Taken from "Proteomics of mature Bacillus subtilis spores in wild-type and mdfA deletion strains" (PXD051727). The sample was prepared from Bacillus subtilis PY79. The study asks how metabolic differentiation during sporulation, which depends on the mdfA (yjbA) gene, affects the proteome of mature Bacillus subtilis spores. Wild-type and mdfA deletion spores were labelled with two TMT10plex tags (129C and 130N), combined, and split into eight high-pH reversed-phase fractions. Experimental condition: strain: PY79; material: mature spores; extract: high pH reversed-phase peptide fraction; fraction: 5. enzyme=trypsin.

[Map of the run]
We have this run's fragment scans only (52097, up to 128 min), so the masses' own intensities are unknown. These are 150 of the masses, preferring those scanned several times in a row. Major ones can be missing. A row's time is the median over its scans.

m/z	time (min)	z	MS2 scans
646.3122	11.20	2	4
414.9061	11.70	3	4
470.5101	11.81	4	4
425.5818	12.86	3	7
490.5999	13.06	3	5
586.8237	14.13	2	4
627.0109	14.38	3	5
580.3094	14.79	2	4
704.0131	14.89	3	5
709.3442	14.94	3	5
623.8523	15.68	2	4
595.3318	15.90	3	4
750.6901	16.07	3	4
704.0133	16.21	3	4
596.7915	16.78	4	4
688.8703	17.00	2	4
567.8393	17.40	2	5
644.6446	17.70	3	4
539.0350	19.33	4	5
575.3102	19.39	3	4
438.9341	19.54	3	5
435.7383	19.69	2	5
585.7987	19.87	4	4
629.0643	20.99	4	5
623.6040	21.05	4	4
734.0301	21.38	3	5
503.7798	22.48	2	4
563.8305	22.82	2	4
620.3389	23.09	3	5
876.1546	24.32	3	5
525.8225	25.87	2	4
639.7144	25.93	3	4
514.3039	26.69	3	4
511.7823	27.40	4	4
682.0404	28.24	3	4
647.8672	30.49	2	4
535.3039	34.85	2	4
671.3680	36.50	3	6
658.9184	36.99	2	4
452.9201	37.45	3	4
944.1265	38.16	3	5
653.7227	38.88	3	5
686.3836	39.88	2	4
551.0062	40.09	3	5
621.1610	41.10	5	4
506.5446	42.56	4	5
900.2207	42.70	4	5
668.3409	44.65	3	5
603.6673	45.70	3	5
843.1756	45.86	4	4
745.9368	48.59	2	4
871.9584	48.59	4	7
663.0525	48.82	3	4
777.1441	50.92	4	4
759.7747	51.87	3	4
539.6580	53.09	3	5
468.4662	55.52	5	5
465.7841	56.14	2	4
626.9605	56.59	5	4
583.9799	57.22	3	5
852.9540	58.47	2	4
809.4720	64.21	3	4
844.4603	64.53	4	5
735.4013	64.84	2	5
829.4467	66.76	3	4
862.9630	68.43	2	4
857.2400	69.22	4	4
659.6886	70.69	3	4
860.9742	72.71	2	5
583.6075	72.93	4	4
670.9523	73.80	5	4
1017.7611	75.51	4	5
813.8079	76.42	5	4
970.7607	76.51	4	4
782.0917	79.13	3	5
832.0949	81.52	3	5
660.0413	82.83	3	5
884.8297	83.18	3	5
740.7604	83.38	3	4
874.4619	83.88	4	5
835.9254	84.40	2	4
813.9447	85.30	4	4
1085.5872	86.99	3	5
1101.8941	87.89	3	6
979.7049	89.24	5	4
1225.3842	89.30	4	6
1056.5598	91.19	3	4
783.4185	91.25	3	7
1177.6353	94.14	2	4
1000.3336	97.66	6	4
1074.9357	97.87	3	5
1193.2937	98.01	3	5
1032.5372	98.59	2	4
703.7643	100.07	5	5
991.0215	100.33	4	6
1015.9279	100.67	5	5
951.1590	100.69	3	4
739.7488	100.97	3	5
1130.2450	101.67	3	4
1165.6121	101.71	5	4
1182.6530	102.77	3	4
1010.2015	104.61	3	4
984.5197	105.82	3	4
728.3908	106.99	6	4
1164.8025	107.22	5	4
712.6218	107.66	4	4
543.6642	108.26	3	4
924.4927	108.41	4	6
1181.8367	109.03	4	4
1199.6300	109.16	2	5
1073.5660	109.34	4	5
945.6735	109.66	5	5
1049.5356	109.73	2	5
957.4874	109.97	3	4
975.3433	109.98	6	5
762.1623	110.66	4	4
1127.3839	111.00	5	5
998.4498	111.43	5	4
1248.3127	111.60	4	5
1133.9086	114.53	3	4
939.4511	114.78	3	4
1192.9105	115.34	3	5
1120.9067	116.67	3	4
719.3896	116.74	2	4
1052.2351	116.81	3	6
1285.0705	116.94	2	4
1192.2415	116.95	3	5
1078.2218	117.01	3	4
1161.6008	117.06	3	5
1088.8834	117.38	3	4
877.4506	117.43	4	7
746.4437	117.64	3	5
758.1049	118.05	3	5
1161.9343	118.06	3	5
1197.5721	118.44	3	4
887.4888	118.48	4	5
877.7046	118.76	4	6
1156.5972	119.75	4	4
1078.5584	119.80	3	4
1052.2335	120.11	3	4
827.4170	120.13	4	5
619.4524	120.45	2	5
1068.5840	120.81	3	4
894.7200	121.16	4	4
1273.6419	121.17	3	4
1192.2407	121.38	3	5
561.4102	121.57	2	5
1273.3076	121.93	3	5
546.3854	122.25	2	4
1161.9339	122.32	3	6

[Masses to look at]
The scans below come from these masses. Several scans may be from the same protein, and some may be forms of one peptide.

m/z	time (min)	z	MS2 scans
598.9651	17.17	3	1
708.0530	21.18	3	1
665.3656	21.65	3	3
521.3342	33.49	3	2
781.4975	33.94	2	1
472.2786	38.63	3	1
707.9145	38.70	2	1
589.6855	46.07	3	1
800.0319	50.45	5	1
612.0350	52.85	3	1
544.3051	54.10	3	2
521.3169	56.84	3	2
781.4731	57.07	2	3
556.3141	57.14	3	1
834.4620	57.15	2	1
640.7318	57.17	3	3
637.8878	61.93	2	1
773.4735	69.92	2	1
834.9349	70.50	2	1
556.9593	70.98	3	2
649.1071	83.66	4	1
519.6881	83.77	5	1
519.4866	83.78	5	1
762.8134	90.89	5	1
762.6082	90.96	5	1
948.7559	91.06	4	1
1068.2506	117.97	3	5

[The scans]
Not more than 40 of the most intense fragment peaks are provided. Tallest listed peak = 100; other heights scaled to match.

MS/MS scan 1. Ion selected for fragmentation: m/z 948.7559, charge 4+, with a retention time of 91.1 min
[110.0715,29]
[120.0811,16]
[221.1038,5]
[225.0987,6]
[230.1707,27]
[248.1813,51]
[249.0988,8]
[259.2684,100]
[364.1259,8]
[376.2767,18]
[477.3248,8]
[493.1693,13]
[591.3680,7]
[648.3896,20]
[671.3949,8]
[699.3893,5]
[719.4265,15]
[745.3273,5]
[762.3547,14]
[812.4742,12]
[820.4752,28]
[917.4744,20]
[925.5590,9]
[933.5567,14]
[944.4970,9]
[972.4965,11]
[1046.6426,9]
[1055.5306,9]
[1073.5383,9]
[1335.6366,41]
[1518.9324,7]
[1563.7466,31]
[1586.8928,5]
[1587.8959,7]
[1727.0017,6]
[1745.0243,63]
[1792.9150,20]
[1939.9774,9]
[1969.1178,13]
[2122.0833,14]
Assignments:
- y1 +K(tmt), 376.2767
- y2 +T, 477.3248
- y3 +N, 591.3680
- y4 +G, 648.3896
- y5 +A, 719.4265
- y6 +T, 820.4752
- y7 +I, 933.5567
- y8 +L, 1046.6426
- b13, 1792.9150
- b14 +F, 1939.9774
- b16-H2O, 2122.0833
- p-NH3^4, 944.4970
- immonium H, 110.0715
- immonium F, 120.0811
- intact tag, 230.1707
Possible identities:
* (tmt)-Q(-nh3)HDELRPITFDLDFISHPEGSVLITAGNTK(tmt)	speculative

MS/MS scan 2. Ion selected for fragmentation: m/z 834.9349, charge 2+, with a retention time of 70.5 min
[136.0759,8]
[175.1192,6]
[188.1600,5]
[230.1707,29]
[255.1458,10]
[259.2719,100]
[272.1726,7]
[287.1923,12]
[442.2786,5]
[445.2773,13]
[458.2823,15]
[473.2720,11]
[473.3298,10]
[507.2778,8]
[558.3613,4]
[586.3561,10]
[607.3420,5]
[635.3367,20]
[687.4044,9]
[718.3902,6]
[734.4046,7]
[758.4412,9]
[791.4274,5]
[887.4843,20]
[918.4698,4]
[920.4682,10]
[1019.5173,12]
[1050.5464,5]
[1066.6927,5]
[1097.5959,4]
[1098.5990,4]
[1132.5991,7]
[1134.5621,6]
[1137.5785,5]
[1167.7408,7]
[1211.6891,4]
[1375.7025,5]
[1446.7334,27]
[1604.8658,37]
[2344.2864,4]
Assignments:
- y1 +R, 175.1192
- y2 +P, 272.1726
- b1 +(tmt)-G, 287.1923
- b2 +W, 473.2720
- b3 +I, 586.3561
- b4 +T, 687.4044
- b5 +A, 758.4412
- b6 +E, 887.4843
- b7 +Y, 1050.5464
- b8 +S, 1137.5785
- y2-NH3, 255.1458
- y6-CH4SO, 718.3902
- y8-CH4SO, 918.4698
- y9-CH4SO, 1019.5173
- y10-CH4SO, 1132.5991
- a2, 445.2773
- a3, 558.3613
- immonium Y, 136.0759
- intact tag, 230.1707
Possible identities:
* (tmt)-GWITAEYSM(ox)LPR	firm
Further peaks fit a co-eluting peptide: (tmt)-GGYQVGEVDSITGPLIGRPK(tmt) (3+, m/z 834.48): y2 473.3298, b3 507.2778, b4 635.3367, b5 734.4046, b6 791.4274, b7 920.4682, y8 1066.6927, b9 1134.5621, y9 1167.7408

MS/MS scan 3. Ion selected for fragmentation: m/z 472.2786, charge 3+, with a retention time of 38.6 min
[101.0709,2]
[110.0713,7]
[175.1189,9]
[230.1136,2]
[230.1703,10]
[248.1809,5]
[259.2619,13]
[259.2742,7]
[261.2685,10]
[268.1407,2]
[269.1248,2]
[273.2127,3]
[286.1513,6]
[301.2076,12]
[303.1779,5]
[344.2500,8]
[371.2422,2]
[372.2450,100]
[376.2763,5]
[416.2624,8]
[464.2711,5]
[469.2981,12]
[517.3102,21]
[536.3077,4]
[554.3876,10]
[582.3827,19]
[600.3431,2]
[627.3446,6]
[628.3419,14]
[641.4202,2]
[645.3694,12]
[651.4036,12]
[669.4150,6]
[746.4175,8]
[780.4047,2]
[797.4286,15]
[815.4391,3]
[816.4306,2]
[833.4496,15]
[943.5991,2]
Assignments:
- y1 +R, 175.1189
- y2 +Q, 303.1779
- y3 +L, 416.2624
- y4 +T, 517.3102
- y5 +Q, 645.3694
- y6 +T, 746.4175
- y7 +S, 833.4496
- b1 +(tmt)-A, 301.2076
- b2 +A, 372.2450
- b3 +P, 469.2981
- b4 +I, 582.3827
- b5 +S, 669.4150
- y2-NH3, 286.1513
- y5-NH3, 628.3419
- y7-H2O, 815.4391
- b5-H2O, 651.4036
- a1, 273.2127
- a2, 344.2500
- a4, 554.3876
- a5, 641.4202
- internal-TQ, 230.1136
- immonium Q, 101.0709
- intact tag, 230.1703
Possible identities:
* (tmt)-AAPISTQTLQR	firm

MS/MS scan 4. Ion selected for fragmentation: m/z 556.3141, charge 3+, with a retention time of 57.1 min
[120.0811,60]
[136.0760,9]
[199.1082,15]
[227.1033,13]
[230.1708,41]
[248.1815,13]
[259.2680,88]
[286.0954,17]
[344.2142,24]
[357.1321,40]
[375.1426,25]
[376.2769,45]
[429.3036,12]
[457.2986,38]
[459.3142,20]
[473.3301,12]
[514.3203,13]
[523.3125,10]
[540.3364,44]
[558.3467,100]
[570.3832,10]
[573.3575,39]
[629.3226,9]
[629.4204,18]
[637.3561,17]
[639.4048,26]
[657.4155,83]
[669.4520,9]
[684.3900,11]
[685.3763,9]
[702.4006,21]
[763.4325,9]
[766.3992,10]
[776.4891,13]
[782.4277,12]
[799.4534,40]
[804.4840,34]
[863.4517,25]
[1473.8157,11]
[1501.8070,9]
Assignments:
- y1 +K(tmt), 376.2769
- y2 +M(ox), 523.3125
- y3 +N, 637.3561
- y4 +E, 766.3992
- y5 +P, 863.4517
- b1 +(tmt)-N, 344.2142
- b2 +L, 457.2986
- b3 +T, 558.3467
- b4 +V, 657.4155
- b5 +F, 804.4840
- y2-CH4SO, 459.3142
- y3-CH4SO, 573.3575
- y4-CH4SO, 702.4006
- y5-CH4SO, 799.4534
- b3-H2O, 540.3364
- b4-H2O, 639.4048
- a2, 429.3036
- a4, 629.4204
- a5, 776.4891
- internal-PE-CO, 199.1082
- internal-PE, 227.1033
- immonium F, 120.0811
- intact tag, 230.1708
Possible identities:
* (tmt)-NLTVFPENM(ox)K(tmt)	firm

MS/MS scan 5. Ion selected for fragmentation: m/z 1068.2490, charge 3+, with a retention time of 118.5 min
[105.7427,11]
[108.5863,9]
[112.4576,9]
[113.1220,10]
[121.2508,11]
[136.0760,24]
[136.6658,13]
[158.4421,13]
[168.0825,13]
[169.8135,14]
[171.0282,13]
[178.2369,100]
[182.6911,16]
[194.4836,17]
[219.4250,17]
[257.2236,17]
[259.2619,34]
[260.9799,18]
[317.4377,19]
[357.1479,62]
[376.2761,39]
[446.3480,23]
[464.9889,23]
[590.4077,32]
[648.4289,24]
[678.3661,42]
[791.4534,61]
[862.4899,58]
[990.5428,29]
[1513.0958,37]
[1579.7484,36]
Assignments: nothing assigned
Possible identities: no confident match

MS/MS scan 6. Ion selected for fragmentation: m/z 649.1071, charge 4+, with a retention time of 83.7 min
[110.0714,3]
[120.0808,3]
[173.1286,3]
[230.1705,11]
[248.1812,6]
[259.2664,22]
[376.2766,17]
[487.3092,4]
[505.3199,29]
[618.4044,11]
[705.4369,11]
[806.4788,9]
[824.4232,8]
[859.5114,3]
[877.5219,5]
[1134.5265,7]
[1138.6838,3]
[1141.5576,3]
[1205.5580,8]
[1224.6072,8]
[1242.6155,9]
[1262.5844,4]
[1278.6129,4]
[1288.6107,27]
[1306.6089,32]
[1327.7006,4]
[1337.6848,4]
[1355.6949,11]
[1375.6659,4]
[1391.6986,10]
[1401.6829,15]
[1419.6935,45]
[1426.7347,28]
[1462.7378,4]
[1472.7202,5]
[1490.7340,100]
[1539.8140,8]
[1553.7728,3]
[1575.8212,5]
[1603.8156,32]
Assignments:
- y1 +K(tmt), 376.2766
- y2 +E, 505.3199
- y3 +I, 618.4044
- y4 +S, 705.4369
- y5 +T, 806.4788
- y6 +A, 877.5219
- b5, 824.4232
- b7 +YM(ox), 1134.5265
- b8 +A, 1205.5580
- b9 +T, 1306.6089
- b10 +L, 1419.6935
- b11 +A, 1490.7340
- b12 +L, 1603.8156
- y2-H2O, 487.3092
- y6-H2O, 859.5114
- b8-CH4SO, 1141.5576
- b9-CH4SO, 1242.6155
- b10-CH4SO, 1355.6949
- b10-H2O, 1401.6829
- b11-CH4SO, 1426.7347
- b11-H2O, 1472.7202
- b12-CH4SO, 1539.8140
- a9, 1278.6129
- a10, 1391.6986
- a11, 1462.7378
- a12, 1575.8212
- immonium H, 110.0714
- intact tag, 230.1705
Possible identities:
* (tmt)-DRHADYM(ox)ATLALIATSIEK(tmt)	firm

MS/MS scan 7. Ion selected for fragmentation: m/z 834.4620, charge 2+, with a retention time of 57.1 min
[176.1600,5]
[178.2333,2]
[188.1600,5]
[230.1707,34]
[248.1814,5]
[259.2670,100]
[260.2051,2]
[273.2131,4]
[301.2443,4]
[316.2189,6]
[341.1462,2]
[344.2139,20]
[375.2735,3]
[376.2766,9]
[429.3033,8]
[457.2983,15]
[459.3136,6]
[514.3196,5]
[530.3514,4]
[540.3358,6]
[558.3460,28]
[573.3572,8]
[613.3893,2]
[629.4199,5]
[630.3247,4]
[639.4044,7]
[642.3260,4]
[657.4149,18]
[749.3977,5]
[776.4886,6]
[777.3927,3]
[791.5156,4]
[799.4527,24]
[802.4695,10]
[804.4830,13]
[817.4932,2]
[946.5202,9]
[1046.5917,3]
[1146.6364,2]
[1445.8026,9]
Assignments:
- y1 +K(tmt), 376.2766
- b1 +(tmt)-N, 344.2139
- b2 +L, 457.2983
- b3 +T, 558.3460
- b4 +V, 657.4149
- b5 +F, 804.4830
- y2-CH4SO, 459.3136
- y3-CH4SO, 573.3572
- y5-CH4SO, 799.4527
- y6-CH4SO, 946.5202
- y8-CH4SO, 1146.6364
- b3-H2O, 540.3358
- b4-H2O, 639.4044
- a1, 316.2189
- a2, 429.3033
- a3, 530.3514
- a4, 629.4199
- a5, 776.4886
- internal-PEN, 341.1462
- intact tag, 230.1707
Possible identities:
* (tmt)-NLTVFPENM(ox)K(tmt) isolated at M+1	good
* (tmt)-NLTVFPEN(deam)M(ox)K(tmt)	speculative

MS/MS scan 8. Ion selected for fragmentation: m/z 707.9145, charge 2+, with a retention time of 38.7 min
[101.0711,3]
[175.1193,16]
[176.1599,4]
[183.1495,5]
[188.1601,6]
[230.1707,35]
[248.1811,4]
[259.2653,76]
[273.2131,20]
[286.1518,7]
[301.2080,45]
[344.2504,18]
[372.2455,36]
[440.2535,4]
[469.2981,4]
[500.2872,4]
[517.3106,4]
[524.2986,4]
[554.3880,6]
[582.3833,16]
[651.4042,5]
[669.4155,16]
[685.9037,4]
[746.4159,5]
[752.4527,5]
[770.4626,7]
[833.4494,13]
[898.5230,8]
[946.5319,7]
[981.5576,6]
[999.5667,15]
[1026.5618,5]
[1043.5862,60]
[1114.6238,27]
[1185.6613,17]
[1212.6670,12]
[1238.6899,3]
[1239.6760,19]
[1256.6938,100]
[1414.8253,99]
Same neutral mass as scan 3, at another charge and at about the same time. Recurring here: that scan's b2, b3, b4, b5, y1, y4, y6 and y7.
Assignments:
- y1 +R, 175.1193
- y4 +TLQ, 517.3106
- y6 +TQ, 746.4159
- y7 +S, 833.4494
- y8 +I, 946.5319
- y9 +P, 1043.5862
- y10 +A, 1114.6238
- b1 +(tmt)-A, 301.2080
- b2 +A, 372.2455
- b3 +P, 469.2981
- b4 +I, 582.3833
- b5 +S, 669.4155
- b6 +T, 770.4626
- b7 +Q, 898.5230
- b8 +T, 999.5667
- y2-NH3, 286.1518
- y4-NH3, 500.2872
- y9-NH3, 1026.5618
- b5-H2O, 651.4042
- b6-H2O, 752.4527
- b8-H2O, 981.5576
- a1, 273.2131
- a2, 344.2504
- a4, 554.3880
- p, 1414.8253
- immonium Q, 101.0711
- intact tag, 230.1707
Possible identities:
* (tmt)-AAPISTQTLQR	firm

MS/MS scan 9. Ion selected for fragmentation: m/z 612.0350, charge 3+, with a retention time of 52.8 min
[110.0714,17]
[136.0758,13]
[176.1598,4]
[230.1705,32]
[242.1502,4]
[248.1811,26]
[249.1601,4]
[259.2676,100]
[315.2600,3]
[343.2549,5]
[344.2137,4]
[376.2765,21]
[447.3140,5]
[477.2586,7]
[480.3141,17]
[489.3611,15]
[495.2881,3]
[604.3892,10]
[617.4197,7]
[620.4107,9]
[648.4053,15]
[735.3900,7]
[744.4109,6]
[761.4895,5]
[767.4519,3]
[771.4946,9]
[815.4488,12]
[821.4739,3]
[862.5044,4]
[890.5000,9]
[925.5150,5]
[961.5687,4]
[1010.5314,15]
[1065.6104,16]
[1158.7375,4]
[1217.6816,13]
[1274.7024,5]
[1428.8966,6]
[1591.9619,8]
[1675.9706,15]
Assignments:
- y1 +K(tmt), 376.2765
- y2 +I, 489.3611
- y3 +D, 604.3892
- b1 +(tmt)-L, 343.2549
- b2 +H, 480.3141
- b4 +PA, 648.4053
- b5 +I, 761.4895
- a1, 315.2600
- a4, 620.4107
- immonium H, 110.0714
- intact tag, 230.1705
Possible identities:
* (tmt)-LHPAIQNNIDIK(tmt)	firm

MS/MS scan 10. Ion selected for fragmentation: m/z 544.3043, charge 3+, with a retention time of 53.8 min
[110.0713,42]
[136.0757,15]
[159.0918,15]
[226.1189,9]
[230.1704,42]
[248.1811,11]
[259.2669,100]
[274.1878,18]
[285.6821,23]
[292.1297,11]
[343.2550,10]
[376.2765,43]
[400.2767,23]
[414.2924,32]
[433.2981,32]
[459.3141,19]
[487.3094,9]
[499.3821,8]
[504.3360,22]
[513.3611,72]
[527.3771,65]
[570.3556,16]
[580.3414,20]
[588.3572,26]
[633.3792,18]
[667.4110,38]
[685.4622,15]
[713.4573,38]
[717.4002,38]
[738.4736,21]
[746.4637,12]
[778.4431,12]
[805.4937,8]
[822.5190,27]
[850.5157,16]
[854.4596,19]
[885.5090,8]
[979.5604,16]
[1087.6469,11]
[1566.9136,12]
Assignments:
- y1 +K(tmt), 376.2765
- b1 +(tmt)-L, 343.2550
- b2 +A, 414.2924
- b3 +L, 527.3771
- b4 +W, 713.4573
- b5 +H, 850.5157
- b6 +E, 979.5604
- y2-CH4SO, 459.3141
- y3-CH4SO, 588.3572
- y4-CH4SO, 717.4002
- y5-CH4SO, 854.4596
- a3, 499.3821
- a4, 685.4622
- a5, 822.5190
- immonium H, 110.0713
- immonium W, 159.0918
- intact tag, 230.1704
Possible identities:
* (tmt)-LALWHEEM(ox)K(tmt)	firm
Further peaks fit a co-eluting peptide: (tmt)-AVLPQM(ox)LEQK(tmt) (3+, m/z 544.32): b2 400.2767, y2 504.3360, b3 513.3611, y3 633.3792, b5 738.4736, y4 746.4637, b6 885.5090

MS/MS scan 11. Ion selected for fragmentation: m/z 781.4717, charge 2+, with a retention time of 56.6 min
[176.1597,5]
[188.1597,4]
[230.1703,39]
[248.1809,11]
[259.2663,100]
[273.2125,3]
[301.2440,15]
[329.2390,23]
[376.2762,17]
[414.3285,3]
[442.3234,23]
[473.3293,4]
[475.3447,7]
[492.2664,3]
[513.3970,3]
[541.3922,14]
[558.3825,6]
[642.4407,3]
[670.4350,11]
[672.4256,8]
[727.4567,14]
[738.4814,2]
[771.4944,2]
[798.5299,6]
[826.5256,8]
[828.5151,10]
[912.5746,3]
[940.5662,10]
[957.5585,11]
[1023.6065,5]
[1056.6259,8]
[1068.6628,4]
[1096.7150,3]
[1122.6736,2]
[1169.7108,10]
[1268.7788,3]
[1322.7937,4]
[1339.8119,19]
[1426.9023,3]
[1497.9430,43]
Assignments:
- y1 +K(tmt), 376.2762
- y2 +V, 475.3447
- b1 +(tmt)-V, 329.2390
- b2 +L, 442.3234
- b3 +V, 541.3922
- b4 +E, 670.4350
- b5 +G, 727.4567
- b6 +V, 826.5256
- b7 +N, 940.5662
- y3-CH4SO, 558.3825
- y4-CH4SO, 672.4256
- y5-CH4SO, 771.4944
- y6-CH4SO, 828.5151
- y7-CH4SO, 957.5585
- y8-CH4SO, 1056.6259
- y9-CH4SO, 1169.7108
- b8-CH4SO, 1023.6065
- b9-CH4SO, 1122.6736
- a1, 301.2440
- a2, 414.3285
- a3, 513.3970
- a4, 642.4407
- a6, 798.5299
- a7, 912.5746
- intact tag, 230.1703
Possible identities:
* (tmt)-VLVEGVNM(ox)VK(tmt)	firm

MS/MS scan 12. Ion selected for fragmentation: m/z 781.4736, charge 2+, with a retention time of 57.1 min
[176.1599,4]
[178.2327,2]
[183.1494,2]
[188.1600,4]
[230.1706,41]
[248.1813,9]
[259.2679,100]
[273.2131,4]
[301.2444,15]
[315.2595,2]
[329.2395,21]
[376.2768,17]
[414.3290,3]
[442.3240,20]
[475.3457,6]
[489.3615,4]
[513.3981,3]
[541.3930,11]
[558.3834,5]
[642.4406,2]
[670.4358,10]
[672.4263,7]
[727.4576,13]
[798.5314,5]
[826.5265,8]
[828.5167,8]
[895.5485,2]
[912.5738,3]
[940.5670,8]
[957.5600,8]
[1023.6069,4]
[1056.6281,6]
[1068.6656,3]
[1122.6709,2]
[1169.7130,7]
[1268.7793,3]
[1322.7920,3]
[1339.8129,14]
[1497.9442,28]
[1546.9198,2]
Same precursor as scan 11. Recurring here: that scan's b2, b3, b4, b5, b6, b7, y1 and y2.
Assignments:
- y1 +K(tmt), 376.2768
- y2 +V, 475.3457
- b1 +(tmt)-V, 329.2395
- b2 +L, 442.3240
- b3 +V, 541.3930
- b4 +E, 670.4358
- b5 +G, 727.4576
- b6 +V, 826.5265
- b7 +N, 940.5670
- y3-CH4SO, 558.3834
- y4-CH4SO, 672.4263
- y6-CH4SO, 828.5167
- y7-CH4SO, 957.5600
- y8-CH4SO, 1056.6281
- y9-CH4SO, 1169.7130
- b8-CH4SO, 1023.6069
- b9-CH4SO, 1122.6709
- a1, 301.2444
- a2, 414.3290
- a3, 513.3981
- a4, 642.4406
- a6, 798.5314
- a7, 912.5738
- intact tag, 230.1706
Possible identities:
* (tmt)-VLVEGVNM(ox)VK(tmt)	firm

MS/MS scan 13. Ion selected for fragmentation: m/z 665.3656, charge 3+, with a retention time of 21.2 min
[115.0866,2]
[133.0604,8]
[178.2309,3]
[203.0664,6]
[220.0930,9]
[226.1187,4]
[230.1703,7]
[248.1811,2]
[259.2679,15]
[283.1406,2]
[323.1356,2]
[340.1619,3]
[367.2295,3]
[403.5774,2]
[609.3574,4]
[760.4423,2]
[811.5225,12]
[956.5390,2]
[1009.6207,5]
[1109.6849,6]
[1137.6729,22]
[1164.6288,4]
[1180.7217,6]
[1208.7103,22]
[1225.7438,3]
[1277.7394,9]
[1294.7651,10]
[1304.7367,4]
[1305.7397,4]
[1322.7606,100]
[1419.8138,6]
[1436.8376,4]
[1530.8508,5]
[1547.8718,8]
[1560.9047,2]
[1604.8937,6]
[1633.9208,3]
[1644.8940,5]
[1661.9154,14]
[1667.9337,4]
Assignments:
- y1 +N, 133.0604
- y2 +S, 220.0930
- b1 +(tmt)-H, 367.2295
- b3 +SK(tmt), 811.5225
- b5 +PT, 1009.6207
- b6 +Q, 1137.6729
- b7 +A, 1208.7103
- b8 +N, 1322.7606
- b9 +P, 1419.8138
- b10 +Q, 1547.8718
- b11 +G, 1604.8937
- b12 +G, 1661.9154
- y2-NH3, 203.0664
- b8-NH3, 1305.7397
- b10-NH3, 1530.8508
- b12-NH3, 1644.8940
- a6, 1109.6849
- a7, 1180.7217
- a8, 1294.7651
- a12, 1633.9208
- internal-PQ, 226.1187
- internal-ANP, 283.1406
- internal-NPQ, 340.1619
- intact tag, 230.1703
Possible identities:
* (tmt)-HSK(tmt)PTQANPQGGISN	firm

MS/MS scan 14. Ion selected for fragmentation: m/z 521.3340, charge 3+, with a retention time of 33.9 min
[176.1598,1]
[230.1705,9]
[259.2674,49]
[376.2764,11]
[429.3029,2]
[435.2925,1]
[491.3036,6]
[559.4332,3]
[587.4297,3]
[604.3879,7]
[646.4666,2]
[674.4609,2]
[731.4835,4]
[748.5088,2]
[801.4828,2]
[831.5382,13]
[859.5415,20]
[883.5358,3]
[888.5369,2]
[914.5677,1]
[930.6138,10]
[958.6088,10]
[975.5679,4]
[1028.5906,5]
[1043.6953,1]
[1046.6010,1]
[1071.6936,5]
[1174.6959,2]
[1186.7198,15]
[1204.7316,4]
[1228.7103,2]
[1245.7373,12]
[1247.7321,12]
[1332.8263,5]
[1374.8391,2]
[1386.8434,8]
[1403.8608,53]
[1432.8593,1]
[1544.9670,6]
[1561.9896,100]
Assignments:
- y1 +K(tmt), 376.2764
- y2 +D, 491.3036
- y3 +L, 604.3879
- y6 +GQV, 888.5369
- y7 +S, 975.5679
- b1 +(tmt)-K(tmt), 587.4297
- b2 +S, 674.4609
- b3 +G, 731.4835
- b4 +Q, 859.5415
- b5 +V, 958.6088
- b6 +L, 1071.6936
- b7 +D, 1186.7198
- a1, 559.4332
- a2, 646.4666
- a5, 930.6138
- a6, 1043.6953
- p, 1561.9896
- intact tag, 230.1705
Possible identities:
* (tmt)-K(tmt)SGQVLDK(tmt)	firm

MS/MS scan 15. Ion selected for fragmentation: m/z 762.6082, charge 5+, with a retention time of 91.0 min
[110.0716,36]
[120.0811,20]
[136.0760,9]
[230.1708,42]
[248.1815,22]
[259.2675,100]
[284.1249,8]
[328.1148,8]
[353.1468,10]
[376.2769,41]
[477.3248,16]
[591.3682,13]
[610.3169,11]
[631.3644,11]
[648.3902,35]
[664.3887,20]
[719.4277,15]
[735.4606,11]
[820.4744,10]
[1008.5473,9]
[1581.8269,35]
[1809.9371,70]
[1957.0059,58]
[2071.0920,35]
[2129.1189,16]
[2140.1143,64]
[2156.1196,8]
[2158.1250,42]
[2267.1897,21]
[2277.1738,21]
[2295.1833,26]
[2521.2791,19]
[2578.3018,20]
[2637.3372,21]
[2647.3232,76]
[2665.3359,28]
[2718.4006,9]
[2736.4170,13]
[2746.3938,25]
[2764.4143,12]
Assignments:
- y1 +K(tmt), 376.2769
- y2 +T, 477.3248
- y3 +N, 591.3682
- y4 +G, 648.3902
- y5 +A, 719.4277
- y6 +T, 820.4744
- b3 +(tmt)-QHD, 610.3169
- b6 +ELR, 1008.5473
- b11, 1581.8269
- b13 +LD, 1809.9371
- b14 +F, 1957.0059
- y4-NH3, 631.3644
- b16-NH3, 2140.1143
- b17-NH3, 2277.1738
- b21-NH3, 2647.3232
- b22-NH3, 2746.3938
- internal-PEG, 284.1249
- immonium H, 110.0716
- immonium F, 120.0811
- intact tag, 230.1708
Possible identities:
* (tmt)-QHDELRPITFDLDFISHPEGSVLITAGNTK(tmt)	good

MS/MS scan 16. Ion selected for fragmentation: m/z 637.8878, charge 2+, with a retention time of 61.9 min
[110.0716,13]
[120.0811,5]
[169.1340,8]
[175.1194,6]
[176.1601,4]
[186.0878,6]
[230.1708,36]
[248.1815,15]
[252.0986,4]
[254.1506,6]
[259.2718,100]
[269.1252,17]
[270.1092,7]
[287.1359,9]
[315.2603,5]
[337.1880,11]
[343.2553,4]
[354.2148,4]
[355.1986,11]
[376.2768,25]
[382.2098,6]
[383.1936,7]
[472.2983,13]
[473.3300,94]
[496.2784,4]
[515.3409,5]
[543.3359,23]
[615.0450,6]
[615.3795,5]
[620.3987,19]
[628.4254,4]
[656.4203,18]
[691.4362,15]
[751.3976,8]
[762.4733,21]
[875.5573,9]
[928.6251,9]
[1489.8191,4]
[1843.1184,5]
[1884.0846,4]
Assignments:
- y1 +K(tmt), 376.2768
- y2 +P, 473.3300
- y3 +F, 620.3987
- y4 +A, 691.4362
- y5 +A, 762.4733
- y6 +L, 875.5573
- b2 +QG, 186.0878
- b3 +T, 287.1359
- b3-H2O, 269.1252
- b3-NH3, 270.1092
- b4-H2O, 382.2098
- b4-NH3, 383.1936
- b5-NH3, 496.2784
- immonium F, 120.0811
- intact tag, 230.1708
Possible identities:
* QGTILAAFPK(tmt)	firm

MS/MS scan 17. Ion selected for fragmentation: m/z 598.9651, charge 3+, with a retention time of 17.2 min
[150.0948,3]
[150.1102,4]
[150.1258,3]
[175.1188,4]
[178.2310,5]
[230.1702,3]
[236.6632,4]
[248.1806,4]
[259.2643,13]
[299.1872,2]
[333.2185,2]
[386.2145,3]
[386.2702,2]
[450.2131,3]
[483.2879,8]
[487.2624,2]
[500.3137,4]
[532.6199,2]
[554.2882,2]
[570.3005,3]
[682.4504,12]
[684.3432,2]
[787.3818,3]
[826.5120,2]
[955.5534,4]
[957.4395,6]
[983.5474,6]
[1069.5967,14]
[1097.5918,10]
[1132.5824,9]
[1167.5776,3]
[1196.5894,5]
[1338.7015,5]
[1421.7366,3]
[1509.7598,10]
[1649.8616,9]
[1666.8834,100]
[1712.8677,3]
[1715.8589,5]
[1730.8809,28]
Assignments:
- y1 +R, 175.1188
- y4 +GM(ox)A, 450.2131
- b1 +(tmt)-R, 386.2702
- b2 +N, 500.3137
- b3^2 +P, 299.1872
- b7, 983.5474
- b8 +N, 1097.5918
- y4-CH4SO, 386.2145
- y5-CH4SO, 487.2624
- b2-NH3, 483.2879
- b11-CH4SO, 1338.7015
- a7, 955.5534
- a8, 1069.5967
- intact tag, 230.1702
Possible identities:
* (tmt)-RNPIGSENM(ox)TGM(ox)AR	good

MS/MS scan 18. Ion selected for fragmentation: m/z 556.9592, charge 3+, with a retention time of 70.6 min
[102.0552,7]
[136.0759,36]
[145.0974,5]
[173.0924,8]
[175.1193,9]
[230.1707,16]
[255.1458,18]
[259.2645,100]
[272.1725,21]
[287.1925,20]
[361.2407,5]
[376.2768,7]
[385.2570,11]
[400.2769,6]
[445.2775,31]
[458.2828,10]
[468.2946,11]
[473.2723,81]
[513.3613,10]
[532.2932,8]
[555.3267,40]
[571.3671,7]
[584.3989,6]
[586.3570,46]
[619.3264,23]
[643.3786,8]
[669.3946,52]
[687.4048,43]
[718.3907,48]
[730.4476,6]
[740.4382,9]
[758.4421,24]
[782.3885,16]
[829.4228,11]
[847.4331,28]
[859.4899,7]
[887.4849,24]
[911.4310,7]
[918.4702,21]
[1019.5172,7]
Same neutral mass as scan 2, at another charge and at about the same time. The peaks in common include that scan's b1, b2, b3, b4, b5, b6, y1 and y2.
Assignments:
- y1 +R, 175.1193
- y2 +P, 272.1725
- y3 +L, 385.2570
- y4 +M(ox), 532.2932
- y5 +S, 619.3264
- y6 +Y, 782.3885
- y7 +E, 911.4310
- b1 +(tmt)-G, 287.1925
- b2 +W, 473.2723
- b3 +I, 586.3570
- b4 +T, 687.4048
- b5 +A, 758.4421
- b6 +E, 887.4849
- y2-NH3, 255.1458
- y4-CH4SO, 468.2946
- y5-CH4SO, 555.3267
- y6-CH4SO, 718.3907
- y7-CH4SO, 847.4331
- y8-CH4SO, 918.4702
- y9-CH4SO, 1019.5172
- b4-H2O, 669.3946
- b5-H2O, 740.4382
- a2, 445.2775
- a5, 730.4476
- a6, 859.4899
- internal-TA-CO, 145.0974
- internal-TA, 173.0924
- immonium E, 102.0552
- immonium Y, 136.0759
- intact tag, 230.1707
Possible identities:
* (tmt)-GWITAEYSM(ox)LPR	firm

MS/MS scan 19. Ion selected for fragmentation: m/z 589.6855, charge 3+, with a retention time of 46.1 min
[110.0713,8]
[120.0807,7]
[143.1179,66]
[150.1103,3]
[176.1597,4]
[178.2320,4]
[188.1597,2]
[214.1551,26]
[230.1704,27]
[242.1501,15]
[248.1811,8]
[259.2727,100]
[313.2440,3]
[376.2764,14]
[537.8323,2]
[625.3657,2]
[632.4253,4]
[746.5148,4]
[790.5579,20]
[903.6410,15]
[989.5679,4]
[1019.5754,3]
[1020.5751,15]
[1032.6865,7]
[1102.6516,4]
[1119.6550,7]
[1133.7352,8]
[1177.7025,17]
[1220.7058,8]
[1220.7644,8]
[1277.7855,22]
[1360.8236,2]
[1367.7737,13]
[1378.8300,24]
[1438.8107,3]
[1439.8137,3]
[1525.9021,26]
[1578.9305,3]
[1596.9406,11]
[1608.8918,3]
Assignments: nothing assigned
Possible identities: no confident match

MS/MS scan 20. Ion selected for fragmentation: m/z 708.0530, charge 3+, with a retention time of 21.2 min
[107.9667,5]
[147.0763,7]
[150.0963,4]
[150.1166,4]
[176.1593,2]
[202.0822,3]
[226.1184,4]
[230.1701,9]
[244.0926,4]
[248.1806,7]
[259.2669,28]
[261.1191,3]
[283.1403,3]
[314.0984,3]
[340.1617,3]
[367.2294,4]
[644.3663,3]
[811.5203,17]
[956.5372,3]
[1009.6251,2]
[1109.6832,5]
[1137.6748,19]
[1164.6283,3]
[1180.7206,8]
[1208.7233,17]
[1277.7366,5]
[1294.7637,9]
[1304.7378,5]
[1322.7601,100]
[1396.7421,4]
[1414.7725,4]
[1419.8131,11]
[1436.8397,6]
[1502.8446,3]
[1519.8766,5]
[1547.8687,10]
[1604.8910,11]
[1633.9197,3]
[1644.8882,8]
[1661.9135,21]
Against scan 13, this peptide measures about 128.06 Da heavier. The peaks in common include scan 13's b5, b6, b7, b8, b9, b10, b11 and b12. Moved by the same mass: that scan's y1 to 261.1191 (y2 here).
Assignments:
- y1 +Q, 147.0763
- y2 +N, 261.1191
- b1 +(tmt)-H, 367.2294
- b3 +SK(tmt), 811.5203
- b5 +PT, 1009.6251
- b6 +Q, 1137.6748
- b7 +A, 1208.7233
- b8 +N, 1322.7601
- b9 +P, 1419.8131
- b10 +Q, 1547.8687
- b11 +G, 1604.8910
- b12 +G, 1661.9135
- y2-NH3, 244.0926
- b8-H2O, 1304.7378
- b12-NH3, 1644.8882
- a6, 1109.6832
- a7, 1180.7206
- a8, 1294.7637
- a10, 1519.8766
- a12, 1633.9197
- internal-SN, 202.0822
- internal-PQ, 226.1184
- internal-ANP, 283.1403
- internal-NPQ, 340.1617
- intact tag, 230.1701
Possible identities:
* (tmt)-HSK(tmt)PTQANPQGGISNQ	firm

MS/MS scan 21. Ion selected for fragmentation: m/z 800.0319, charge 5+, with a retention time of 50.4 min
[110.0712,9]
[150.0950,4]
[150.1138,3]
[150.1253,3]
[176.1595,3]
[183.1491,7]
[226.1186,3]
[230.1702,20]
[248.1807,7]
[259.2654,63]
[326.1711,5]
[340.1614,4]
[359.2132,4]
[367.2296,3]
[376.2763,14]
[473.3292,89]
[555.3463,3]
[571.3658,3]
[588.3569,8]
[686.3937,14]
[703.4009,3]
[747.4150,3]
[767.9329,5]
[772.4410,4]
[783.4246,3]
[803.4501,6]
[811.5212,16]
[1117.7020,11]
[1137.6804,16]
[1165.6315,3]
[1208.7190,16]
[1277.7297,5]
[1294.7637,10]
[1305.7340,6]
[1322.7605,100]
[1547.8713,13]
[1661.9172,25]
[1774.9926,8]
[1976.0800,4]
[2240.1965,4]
Assignments:
- y1 +K(tmt), 376.2763
- y2 +P, 473.3292
- y3 +D, 588.3569
- b1 +(tmt)-H, 367.2296
- b3 +SK(tmt), 811.5212
- b6 +PTQ, 1137.6804
- b7 +A, 1208.7190
- b8 +N, 1322.7605
- b10 +PQ, 1547.8713
- b12 +GG, 1661.9172
- b13 +I, 1774.9926
- b15 +SN, 1976.0800
- b8-NH3, 1305.7340
- a8, 1294.7637
- internal-PQ, 226.1186
- internal-PLD, 326.1711
- internal-NPQ, 340.1614
- immonium H, 110.0712
- intact tag, 230.1702
Possible identities:
* (tmt)-HSK(tmt)PTQANPQGGISNQEAPIHVSNVM(ox)PLDPK(tmt) isolated at M+1	tentative
* (tmt)-HSK(tmt)PTQANPQGGISNQEAPIHVSN(deam)VM(ox)PLDPK(tmt)	speculative
* (tmt)-HSK(tmt)PTQANPQGGISNQ(deam)EAPIHVSNVM(ox)PLDPK(tmt)	speculative

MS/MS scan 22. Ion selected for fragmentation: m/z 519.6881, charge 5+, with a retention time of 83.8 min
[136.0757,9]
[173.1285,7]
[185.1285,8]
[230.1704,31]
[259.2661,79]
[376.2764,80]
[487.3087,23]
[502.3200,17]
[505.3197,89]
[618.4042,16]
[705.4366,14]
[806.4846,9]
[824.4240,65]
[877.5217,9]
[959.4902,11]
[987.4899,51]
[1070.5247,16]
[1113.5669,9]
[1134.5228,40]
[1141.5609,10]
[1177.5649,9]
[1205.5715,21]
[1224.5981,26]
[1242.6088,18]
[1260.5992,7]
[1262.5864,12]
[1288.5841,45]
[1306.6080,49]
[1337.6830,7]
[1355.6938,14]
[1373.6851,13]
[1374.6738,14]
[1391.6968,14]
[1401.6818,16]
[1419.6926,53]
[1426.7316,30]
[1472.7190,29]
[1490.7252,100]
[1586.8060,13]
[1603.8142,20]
Assignments:
- y1 +K(tmt), 376.2764
- y2 +E, 505.3197
- y3 +I, 618.4042
- y4 +S, 705.4366
- y5 +T, 806.4846
- y6 +A, 877.5217
- b5, 824.4240
- b6 +Y, 987.4899
- b7 +M(ox), 1134.5228
- b8 +A, 1205.5715
- b9 +T, 1306.6080
- b10 +L, 1419.6926
- b11 +A, 1490.7252
- b12 +L, 1603.8142
- y2-H2O, 487.3087
- b7-CH4SO, 1070.5247
- b8-CH4SO, 1141.5609
- b9-CH4SO, 1242.6088
- b10-CH4SO, 1355.6938
- b10-H2O, 1401.6818
- b11-CH4SO, 1426.7316
- b11-H2O, 1472.7190
- a6, 959.4902
- a8, 1177.5649
- a10, 1391.6968
- internal-LA, 185.1285
- immonium Y, 136.0757
- intact tag, 230.1704
Possible identities:
* (tmt)-DRHADYM(ox)ATLALIATSIEK(tmt) isolated at M+1	firm

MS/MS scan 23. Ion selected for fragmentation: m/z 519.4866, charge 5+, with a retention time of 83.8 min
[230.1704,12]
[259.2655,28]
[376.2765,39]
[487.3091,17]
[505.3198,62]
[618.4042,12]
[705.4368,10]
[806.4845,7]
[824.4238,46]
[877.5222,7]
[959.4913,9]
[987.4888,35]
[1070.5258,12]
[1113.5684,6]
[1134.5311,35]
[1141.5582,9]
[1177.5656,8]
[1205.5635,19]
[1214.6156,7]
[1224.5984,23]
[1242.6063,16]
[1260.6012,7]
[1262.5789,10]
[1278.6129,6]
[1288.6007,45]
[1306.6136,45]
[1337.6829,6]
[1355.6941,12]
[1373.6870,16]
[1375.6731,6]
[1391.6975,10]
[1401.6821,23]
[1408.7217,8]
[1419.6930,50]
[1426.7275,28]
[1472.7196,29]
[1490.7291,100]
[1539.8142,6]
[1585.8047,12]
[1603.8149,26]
The same neutral mass as scan 6, in a different charge state and at about the same time. The peaks in common include scan 6's b11, b12, y1, y2, y3, y4, y5 and y6.
Assignments:
- y1 +K(tmt), 376.2765
- y2 +E, 505.3198
- y3 +I, 618.4042
- y4 +S, 705.4368
- y5 +T, 806.4845
- y6 +A, 877.5222
- b5, 824.4238
- b6 +Y, 987.4888
- b7 +M(ox), 1134.5311
- b8 +A, 1205.5635
- b9 +T, 1306.6136
- b10 +L, 1419.6930
- b11 +A, 1490.7291
- b12 +L, 1603.8149
- y2-H2O, 487.3091
- b7-CH4SO, 1070.5258
- b8-CH4SO, 1141.5582
- b9-CH4SO, 1242.6063
- b9-H2O, 1288.6007
- b10-CH4SO, 1355.6941
- b10-H2O, 1401.6821
- b11-CH4SO, 1426.7275
- b11-H2O, 1472.7196
- b12-CH4SO, 1539.8142
- b12-H2O, 1585.8047
- a6, 959.4913
- a8, 1177.5656
- a9, 1278.6129
- a10, 1391.6975
- intact tag, 230.1704
Possible identities:
* (tmt)-DRHADYM(ox)ATLALIATSIEK(tmt)	firm

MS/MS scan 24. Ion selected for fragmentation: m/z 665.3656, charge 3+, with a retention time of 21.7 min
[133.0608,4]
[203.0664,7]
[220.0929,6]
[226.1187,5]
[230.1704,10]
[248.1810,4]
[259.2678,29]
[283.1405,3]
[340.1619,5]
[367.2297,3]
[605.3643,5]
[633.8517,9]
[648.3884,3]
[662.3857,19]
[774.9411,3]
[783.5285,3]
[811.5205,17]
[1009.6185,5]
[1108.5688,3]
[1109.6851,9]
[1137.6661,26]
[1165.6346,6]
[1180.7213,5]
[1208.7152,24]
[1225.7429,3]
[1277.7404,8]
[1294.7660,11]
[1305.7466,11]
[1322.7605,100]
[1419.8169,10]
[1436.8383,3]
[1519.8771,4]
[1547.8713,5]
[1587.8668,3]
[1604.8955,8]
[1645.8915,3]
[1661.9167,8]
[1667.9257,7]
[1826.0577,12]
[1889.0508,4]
The same precursor as scan 13. Shared peaks include that scan's b7, b8, b9, b10, b11, b12, y1 and y2.
Assignments:
- y1 +N, 133.0608
- y2 +S, 220.0929
- b1 +(tmt)-H, 367.2297
- b3 +SK(tmt), 811.5205
- b5 +PT, 1009.6185
- b7 +QA, 1208.7152
- b8 +N, 1322.7605
- b9 +P, 1419.8169
- b10 +Q, 1547.8713
- b11 +G, 1604.8955
- b12 +G, 1661.9167
- y2-NH3, 203.0664
- b11-NH3, 1587.8668
- a3, 783.5285
- a7, 1180.7213
- a8, 1294.7660
- a10, 1519.8771
- internal-PQ, 226.1187
- internal-ANP, 283.1405
- internal-NPQ, 340.1619
- intact tag, 230.1704
Possible identities:
* (tmt)-HSK(tmt)PTQANPQGGISN	firm

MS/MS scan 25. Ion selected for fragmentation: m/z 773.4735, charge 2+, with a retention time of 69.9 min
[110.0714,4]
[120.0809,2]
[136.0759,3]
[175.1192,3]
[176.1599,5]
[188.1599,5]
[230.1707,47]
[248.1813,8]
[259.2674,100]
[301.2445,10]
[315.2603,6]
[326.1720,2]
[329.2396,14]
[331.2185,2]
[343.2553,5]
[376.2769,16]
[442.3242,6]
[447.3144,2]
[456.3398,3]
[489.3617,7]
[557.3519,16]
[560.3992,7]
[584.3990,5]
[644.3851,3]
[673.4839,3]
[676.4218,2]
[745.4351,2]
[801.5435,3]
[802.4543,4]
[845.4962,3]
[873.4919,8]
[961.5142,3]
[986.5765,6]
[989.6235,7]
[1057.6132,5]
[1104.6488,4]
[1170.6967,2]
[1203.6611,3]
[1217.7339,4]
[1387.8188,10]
Against scan 11, this peptide measures about 16.00 Da lighter. The peaks in common include scan 11's b1, b2 and y1.
Assignments:
- y1 +K(tmt), 376.2769
- y8, 1104.6488
- y9 +L, 1217.7339
- b1 +(tmt)-V, 329.2396
- b2 +L, 442.3242
- b9, 1170.6967
- y5-NH3, 802.4543
- a1, 301.2445
- intact tag, 230.1707
Possible identities:
* (tmt)-VLVEGVNMVK(tmt)	good

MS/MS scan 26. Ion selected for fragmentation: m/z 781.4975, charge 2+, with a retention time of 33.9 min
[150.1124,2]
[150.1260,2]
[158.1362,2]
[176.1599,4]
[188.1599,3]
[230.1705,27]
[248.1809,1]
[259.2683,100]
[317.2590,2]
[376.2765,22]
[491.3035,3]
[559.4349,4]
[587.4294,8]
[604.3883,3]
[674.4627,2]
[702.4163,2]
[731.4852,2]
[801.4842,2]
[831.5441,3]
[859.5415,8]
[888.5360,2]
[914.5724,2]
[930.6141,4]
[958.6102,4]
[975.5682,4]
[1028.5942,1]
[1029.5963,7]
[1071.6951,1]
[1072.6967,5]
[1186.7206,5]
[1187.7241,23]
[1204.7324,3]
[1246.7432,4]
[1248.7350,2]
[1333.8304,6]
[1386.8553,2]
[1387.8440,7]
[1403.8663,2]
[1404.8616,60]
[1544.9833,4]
Same neutral mass as scan 14, at another charge and at about the same time. The peaks in common include that scan's b5, b6, b7, y1, y2, y3, y6 and y7.
Assignments:
- y1 +K(tmt), 376.2765
- y2 +D, 491.3035
- y3 +L, 604.3883
- y6 +GQV, 888.5360
- y7 +S, 975.5682
- b1 +(tmt)-K(tmt), 587.4294
- b2 +S, 674.4627
- b3 +G, 731.4852
- b4 +Q, 859.5415
- b5 +V, 958.6102
- b6 +L, 1071.6951
- b7 +D, 1186.7206
- a1, 559.4349
- a4, 831.5441
- a5, 930.6141
- intact tag, 230.1705
Possible identities:
* (tmt)-K(tmt)SGQVLDK(tmt)	firm

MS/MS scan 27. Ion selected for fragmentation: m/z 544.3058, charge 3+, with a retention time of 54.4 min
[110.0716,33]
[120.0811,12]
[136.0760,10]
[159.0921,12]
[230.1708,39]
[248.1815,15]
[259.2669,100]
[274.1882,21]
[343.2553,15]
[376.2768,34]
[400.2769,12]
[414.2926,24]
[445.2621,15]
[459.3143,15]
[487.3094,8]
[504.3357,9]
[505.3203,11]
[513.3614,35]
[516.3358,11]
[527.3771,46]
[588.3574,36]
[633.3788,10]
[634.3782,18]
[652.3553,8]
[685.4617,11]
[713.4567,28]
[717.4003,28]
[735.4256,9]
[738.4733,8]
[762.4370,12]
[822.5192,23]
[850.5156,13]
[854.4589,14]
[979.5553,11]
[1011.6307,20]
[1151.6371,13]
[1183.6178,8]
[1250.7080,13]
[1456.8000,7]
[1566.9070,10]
Same precursor as scan 10. The peaks in common include that scan's b1, b2, b3, b4, b5, b6 and y1.
Assignments:
- y1 +K(tmt), 376.2768
- y3 +EM(ox), 652.3553
- b1 +(tmt)-L, 343.2553
- b2 +A, 414.2926
- b3 +L, 527.3771
- b4 +W, 713.4567
- b5 +H, 850.5156
- b6 +E, 979.5553
- y2-CH4SO, 459.3143
- y3-CH4SO, 588.3574
- y4-CH4SO, 717.4003
- y5-CH4SO, 854.4589
- a4, 685.4617
- a5, 822.5192
- immonium H, 110.0716
- immonium W, 159.0921
- intact tag, 230.1708
Possible identities:
* (tmt)-LALWHEEM(ox)K(tmt)	fair
* (tmt)-LALWHEM(ox)EK(tmt)	speculative

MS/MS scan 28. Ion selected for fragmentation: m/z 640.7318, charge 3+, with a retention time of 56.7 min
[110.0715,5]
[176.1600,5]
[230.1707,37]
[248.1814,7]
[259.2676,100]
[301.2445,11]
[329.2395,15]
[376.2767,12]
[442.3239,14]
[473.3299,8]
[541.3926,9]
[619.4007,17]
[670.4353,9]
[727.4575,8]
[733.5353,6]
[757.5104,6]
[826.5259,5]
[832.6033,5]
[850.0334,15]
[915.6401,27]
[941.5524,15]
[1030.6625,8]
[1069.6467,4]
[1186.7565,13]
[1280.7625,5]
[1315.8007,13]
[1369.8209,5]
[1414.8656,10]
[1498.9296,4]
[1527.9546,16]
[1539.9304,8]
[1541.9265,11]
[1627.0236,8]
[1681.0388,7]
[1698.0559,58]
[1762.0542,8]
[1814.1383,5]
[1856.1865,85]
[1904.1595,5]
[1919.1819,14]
Compared with scan 12, the neutral mass is about 358.24 Da heavier. Recurring here: scan 12's b1, b2, b3, b4, b5, b6 and y1.
Assignments:
- y1 +K(tmt), 376.2767
- y2 +K(tmt), 733.5353
- y3 +V, 832.6033
- b1 +(tmt)-V, 329.2395
- b2 +L, 442.3239
- b3 +V, 541.3926
- b4 +E, 670.4353
- b5 +G, 727.4575
- b6 +V, 826.5259
- b7 +N(deam), 941.5524
- y4-CH4SO, 915.6401
- y5-CH4SO, 1030.6625
- y7-CH4SO, 1186.7565
- y8-CH4SO, 1315.8007
- y9-CH4SO, 1414.8656
- y10-CH4SO, 1527.9546
- a1, 301.2445
- p-CH4SO^3, 619.4007
- intact tag, 230.1707
Possible identities:
* (tmt)-VLVEGVN(deam)M(ox)VK(tmt)K(tmt)	firm

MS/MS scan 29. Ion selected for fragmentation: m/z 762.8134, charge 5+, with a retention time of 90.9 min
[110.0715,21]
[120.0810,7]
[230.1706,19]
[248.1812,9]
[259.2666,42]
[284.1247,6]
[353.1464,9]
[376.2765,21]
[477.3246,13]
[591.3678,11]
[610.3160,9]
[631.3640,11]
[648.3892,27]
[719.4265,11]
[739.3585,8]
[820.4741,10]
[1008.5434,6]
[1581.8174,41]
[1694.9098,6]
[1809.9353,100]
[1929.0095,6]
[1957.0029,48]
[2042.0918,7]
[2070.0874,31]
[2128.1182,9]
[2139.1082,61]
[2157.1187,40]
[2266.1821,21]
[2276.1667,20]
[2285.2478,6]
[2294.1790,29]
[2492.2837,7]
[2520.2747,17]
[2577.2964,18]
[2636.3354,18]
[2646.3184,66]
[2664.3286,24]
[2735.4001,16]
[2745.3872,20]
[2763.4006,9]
Assignments:
- y1 +K(tmt), 376.2765
- y2 +T, 477.3246
- y3 +N, 591.3678
- y4 +G, 648.3892
- y5 +A, 719.4265
- y6 +T, 820.4741
- b3 +(tmt)-QHD, 610.3160
- b4 +E, 739.3585
- b6 +LR, 1008.5434
- b11, 1581.8174
- b12 +L, 1694.9098
- b13 +D, 1809.9353
- b14 +F, 1957.0029
- b15 +I, 2070.0874
- b16 +S, 2157.1187
- b17 +H, 2294.1790
- b19 +PE, 2520.2747
- b20 +G, 2577.2964
- b21 +S, 2664.3286
- b22 +V, 2763.4006
- y4-NH3, 631.3640
- b16-H2O, 2139.1082
- b17-H2O, 2276.1667
- b21-H2O, 2646.3184
- b22-H2O, 2745.3872
- a14, 1929.0095
- a15, 2042.0918
- a17, 2266.1821
- a19, 2492.2837
- a21, 2636.3354
- a22, 2735.4001
- internal-PEG, 284.1247
- immonium H, 110.0715
- immonium F, 120.0810
- intact tag, 230.1706
Possible identities:
* (tmt)-QHDELRPITFDLDFISHPEGSVLITAGNTK(tmt) isolated at M+1	firm

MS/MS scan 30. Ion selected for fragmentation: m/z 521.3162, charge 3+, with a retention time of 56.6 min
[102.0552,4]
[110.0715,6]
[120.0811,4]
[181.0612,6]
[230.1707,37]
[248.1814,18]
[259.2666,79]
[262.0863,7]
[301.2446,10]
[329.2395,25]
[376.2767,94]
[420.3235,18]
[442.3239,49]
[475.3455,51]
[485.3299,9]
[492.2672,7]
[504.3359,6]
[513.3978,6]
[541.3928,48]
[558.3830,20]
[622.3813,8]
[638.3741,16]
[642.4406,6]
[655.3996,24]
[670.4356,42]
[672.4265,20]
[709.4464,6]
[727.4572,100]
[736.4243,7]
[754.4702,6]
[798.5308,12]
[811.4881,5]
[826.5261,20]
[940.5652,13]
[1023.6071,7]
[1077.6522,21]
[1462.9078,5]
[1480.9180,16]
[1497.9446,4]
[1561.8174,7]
The same neutral mass as scan 11, in a different charge state and at about the same time. Shared peaks include scan 11's b2, b3, b4, b5, b6, b7, y1 and y2.
Assignments:
- y1 +K(tmt), 376.2767
- y2 +V, 475.3455
- y3 +M(ox), 622.3813
- y4 +N, 736.4243
- b1 +(tmt)-V, 329.2395
- b2 +L, 442.3239
- b3 +V, 541.3928
- b4 +E, 670.4356
- b5 +G, 727.4572
- b6 +V, 826.5261
- b7 +N, 940.5652
- y3-CH4SO, 558.3830
- y4-CH4SO, 672.4265
- b5-H2O, 709.4464
- b8-CH4SO, 1023.6071
- a1, 301.2446
- a3, 513.3978
- a4, 642.4406
- a6, 798.5308
- internal-NM(ox), 262.0863
- immonium E, 102.0552
- intact tag, 230.1707
Possible identities:
* (tmt)-VLVEGVNM(ox)VK(tmt)	firm

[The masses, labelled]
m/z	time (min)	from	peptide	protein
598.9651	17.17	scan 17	(tmt)-RNPIGSENM(ox)TGM(ox)AR	purB
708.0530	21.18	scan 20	(tmt)-HSK(tmt)PTQANPQGGISNQ	rplX
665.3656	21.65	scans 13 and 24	(tmt)-HSK(tmt)PTQANPQGGISN	rplX
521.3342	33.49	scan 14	(tmt)-K(tmt)SGQVLDK(tmt)	rplX
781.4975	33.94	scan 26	(tmt)-K(tmt)SGQVLDK(tmt)	rplX
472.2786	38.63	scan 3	(tmt)-AAPISTQTLQR	purB
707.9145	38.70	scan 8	(tmt)-AAPISTQTLQR	purB
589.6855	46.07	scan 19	unassigned	-
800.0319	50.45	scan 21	(tmt)-HSK(tmt)PTQANPQGGISNQEAPIHVSNVM(ox)PLDPK(tmt) isolated at M+1 (uncertain)	rplX
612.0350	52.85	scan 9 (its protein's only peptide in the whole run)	(tmt)-LHPAIQNNIDIK(tmt)	tagB (rests on one peptide)
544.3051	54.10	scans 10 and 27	(tmt)-LALWHEEM(ox)K(tmt)	purB
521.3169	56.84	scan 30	(tmt)-VLVEGVNM(ox)VK(tmt)	rplX
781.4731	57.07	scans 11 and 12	(tmt)-VLVEGVNM(ox)VK(tmt)	rplX
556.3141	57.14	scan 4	(tmt)-NLTVFPENM(ox)K(tmt)	purB
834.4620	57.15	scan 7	(tmt)-NLTVFPENM(ox)K(tmt) isolated at M+1	purB
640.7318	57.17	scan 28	(tmt)-VLVEGVN(deam)M(ox)VK(tmt)K(tmt)	rplX
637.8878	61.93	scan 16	QGTILAAFPK(tmt)	rplX
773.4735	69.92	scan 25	(tmt)-VLVEGVNMVK(tmt)	rplX
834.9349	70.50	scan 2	(tmt)-GWITAEYSM(ox)LPR	rph
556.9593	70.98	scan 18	(tmt)-GWITAEYSM(ox)LPR	rph
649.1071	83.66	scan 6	(tmt)-DRHADYM(ox)ATLALIATSIEK(tmt)	purB
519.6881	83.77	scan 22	(tmt)-DRHADYM(ox)ATLALIATSIEK(tmt) isolated at M+1	purB
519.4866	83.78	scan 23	(tmt)-DRHADYM(ox)ATLALIATSIEK(tmt)	purB
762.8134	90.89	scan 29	(tmt)-QHDELRPITFDLDFISHPEGSVLITAGNTK(tmt) isolated at M+1	rph
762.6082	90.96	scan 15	(tmt)-QHDELRPITFDLDFISHPEGSVLITAGNTK(tmt)	rph
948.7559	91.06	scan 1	(tmt)-Q(-nh3)HDELRPITFDLDFISHPEGSVLITAGNTK(tmt) (only a guess)	rph, if the peptide is right
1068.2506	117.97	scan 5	unassigned	-

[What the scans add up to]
- Scans 2, 15, 18 and 29: 2 peptides of Ribonuclease PH (rph, P28619). These scans cover residues 7-36 and 57-68 of its 245 residues. Scan 1 may belong here too.
- Scans 3, 4, 6, 7, 8, 10, 17, 22 and 23: 5 peptides of Adenylosuccinate lyase (purB, P12047). These scans cover residues 154-162, 206-235, 269-282 and 333-342 of its 431 residues. Scan 27 may belong here too.
- Scans 11, 12, 13, 14, 16, 20, 21, 24, 25, 26, 28 and 30: 7 peptides of Large ribosomal subunit protein uL24 (rplX, P0CI78). These scans cover residues 20-29, 33-74 and 96-103 of its 103 residues.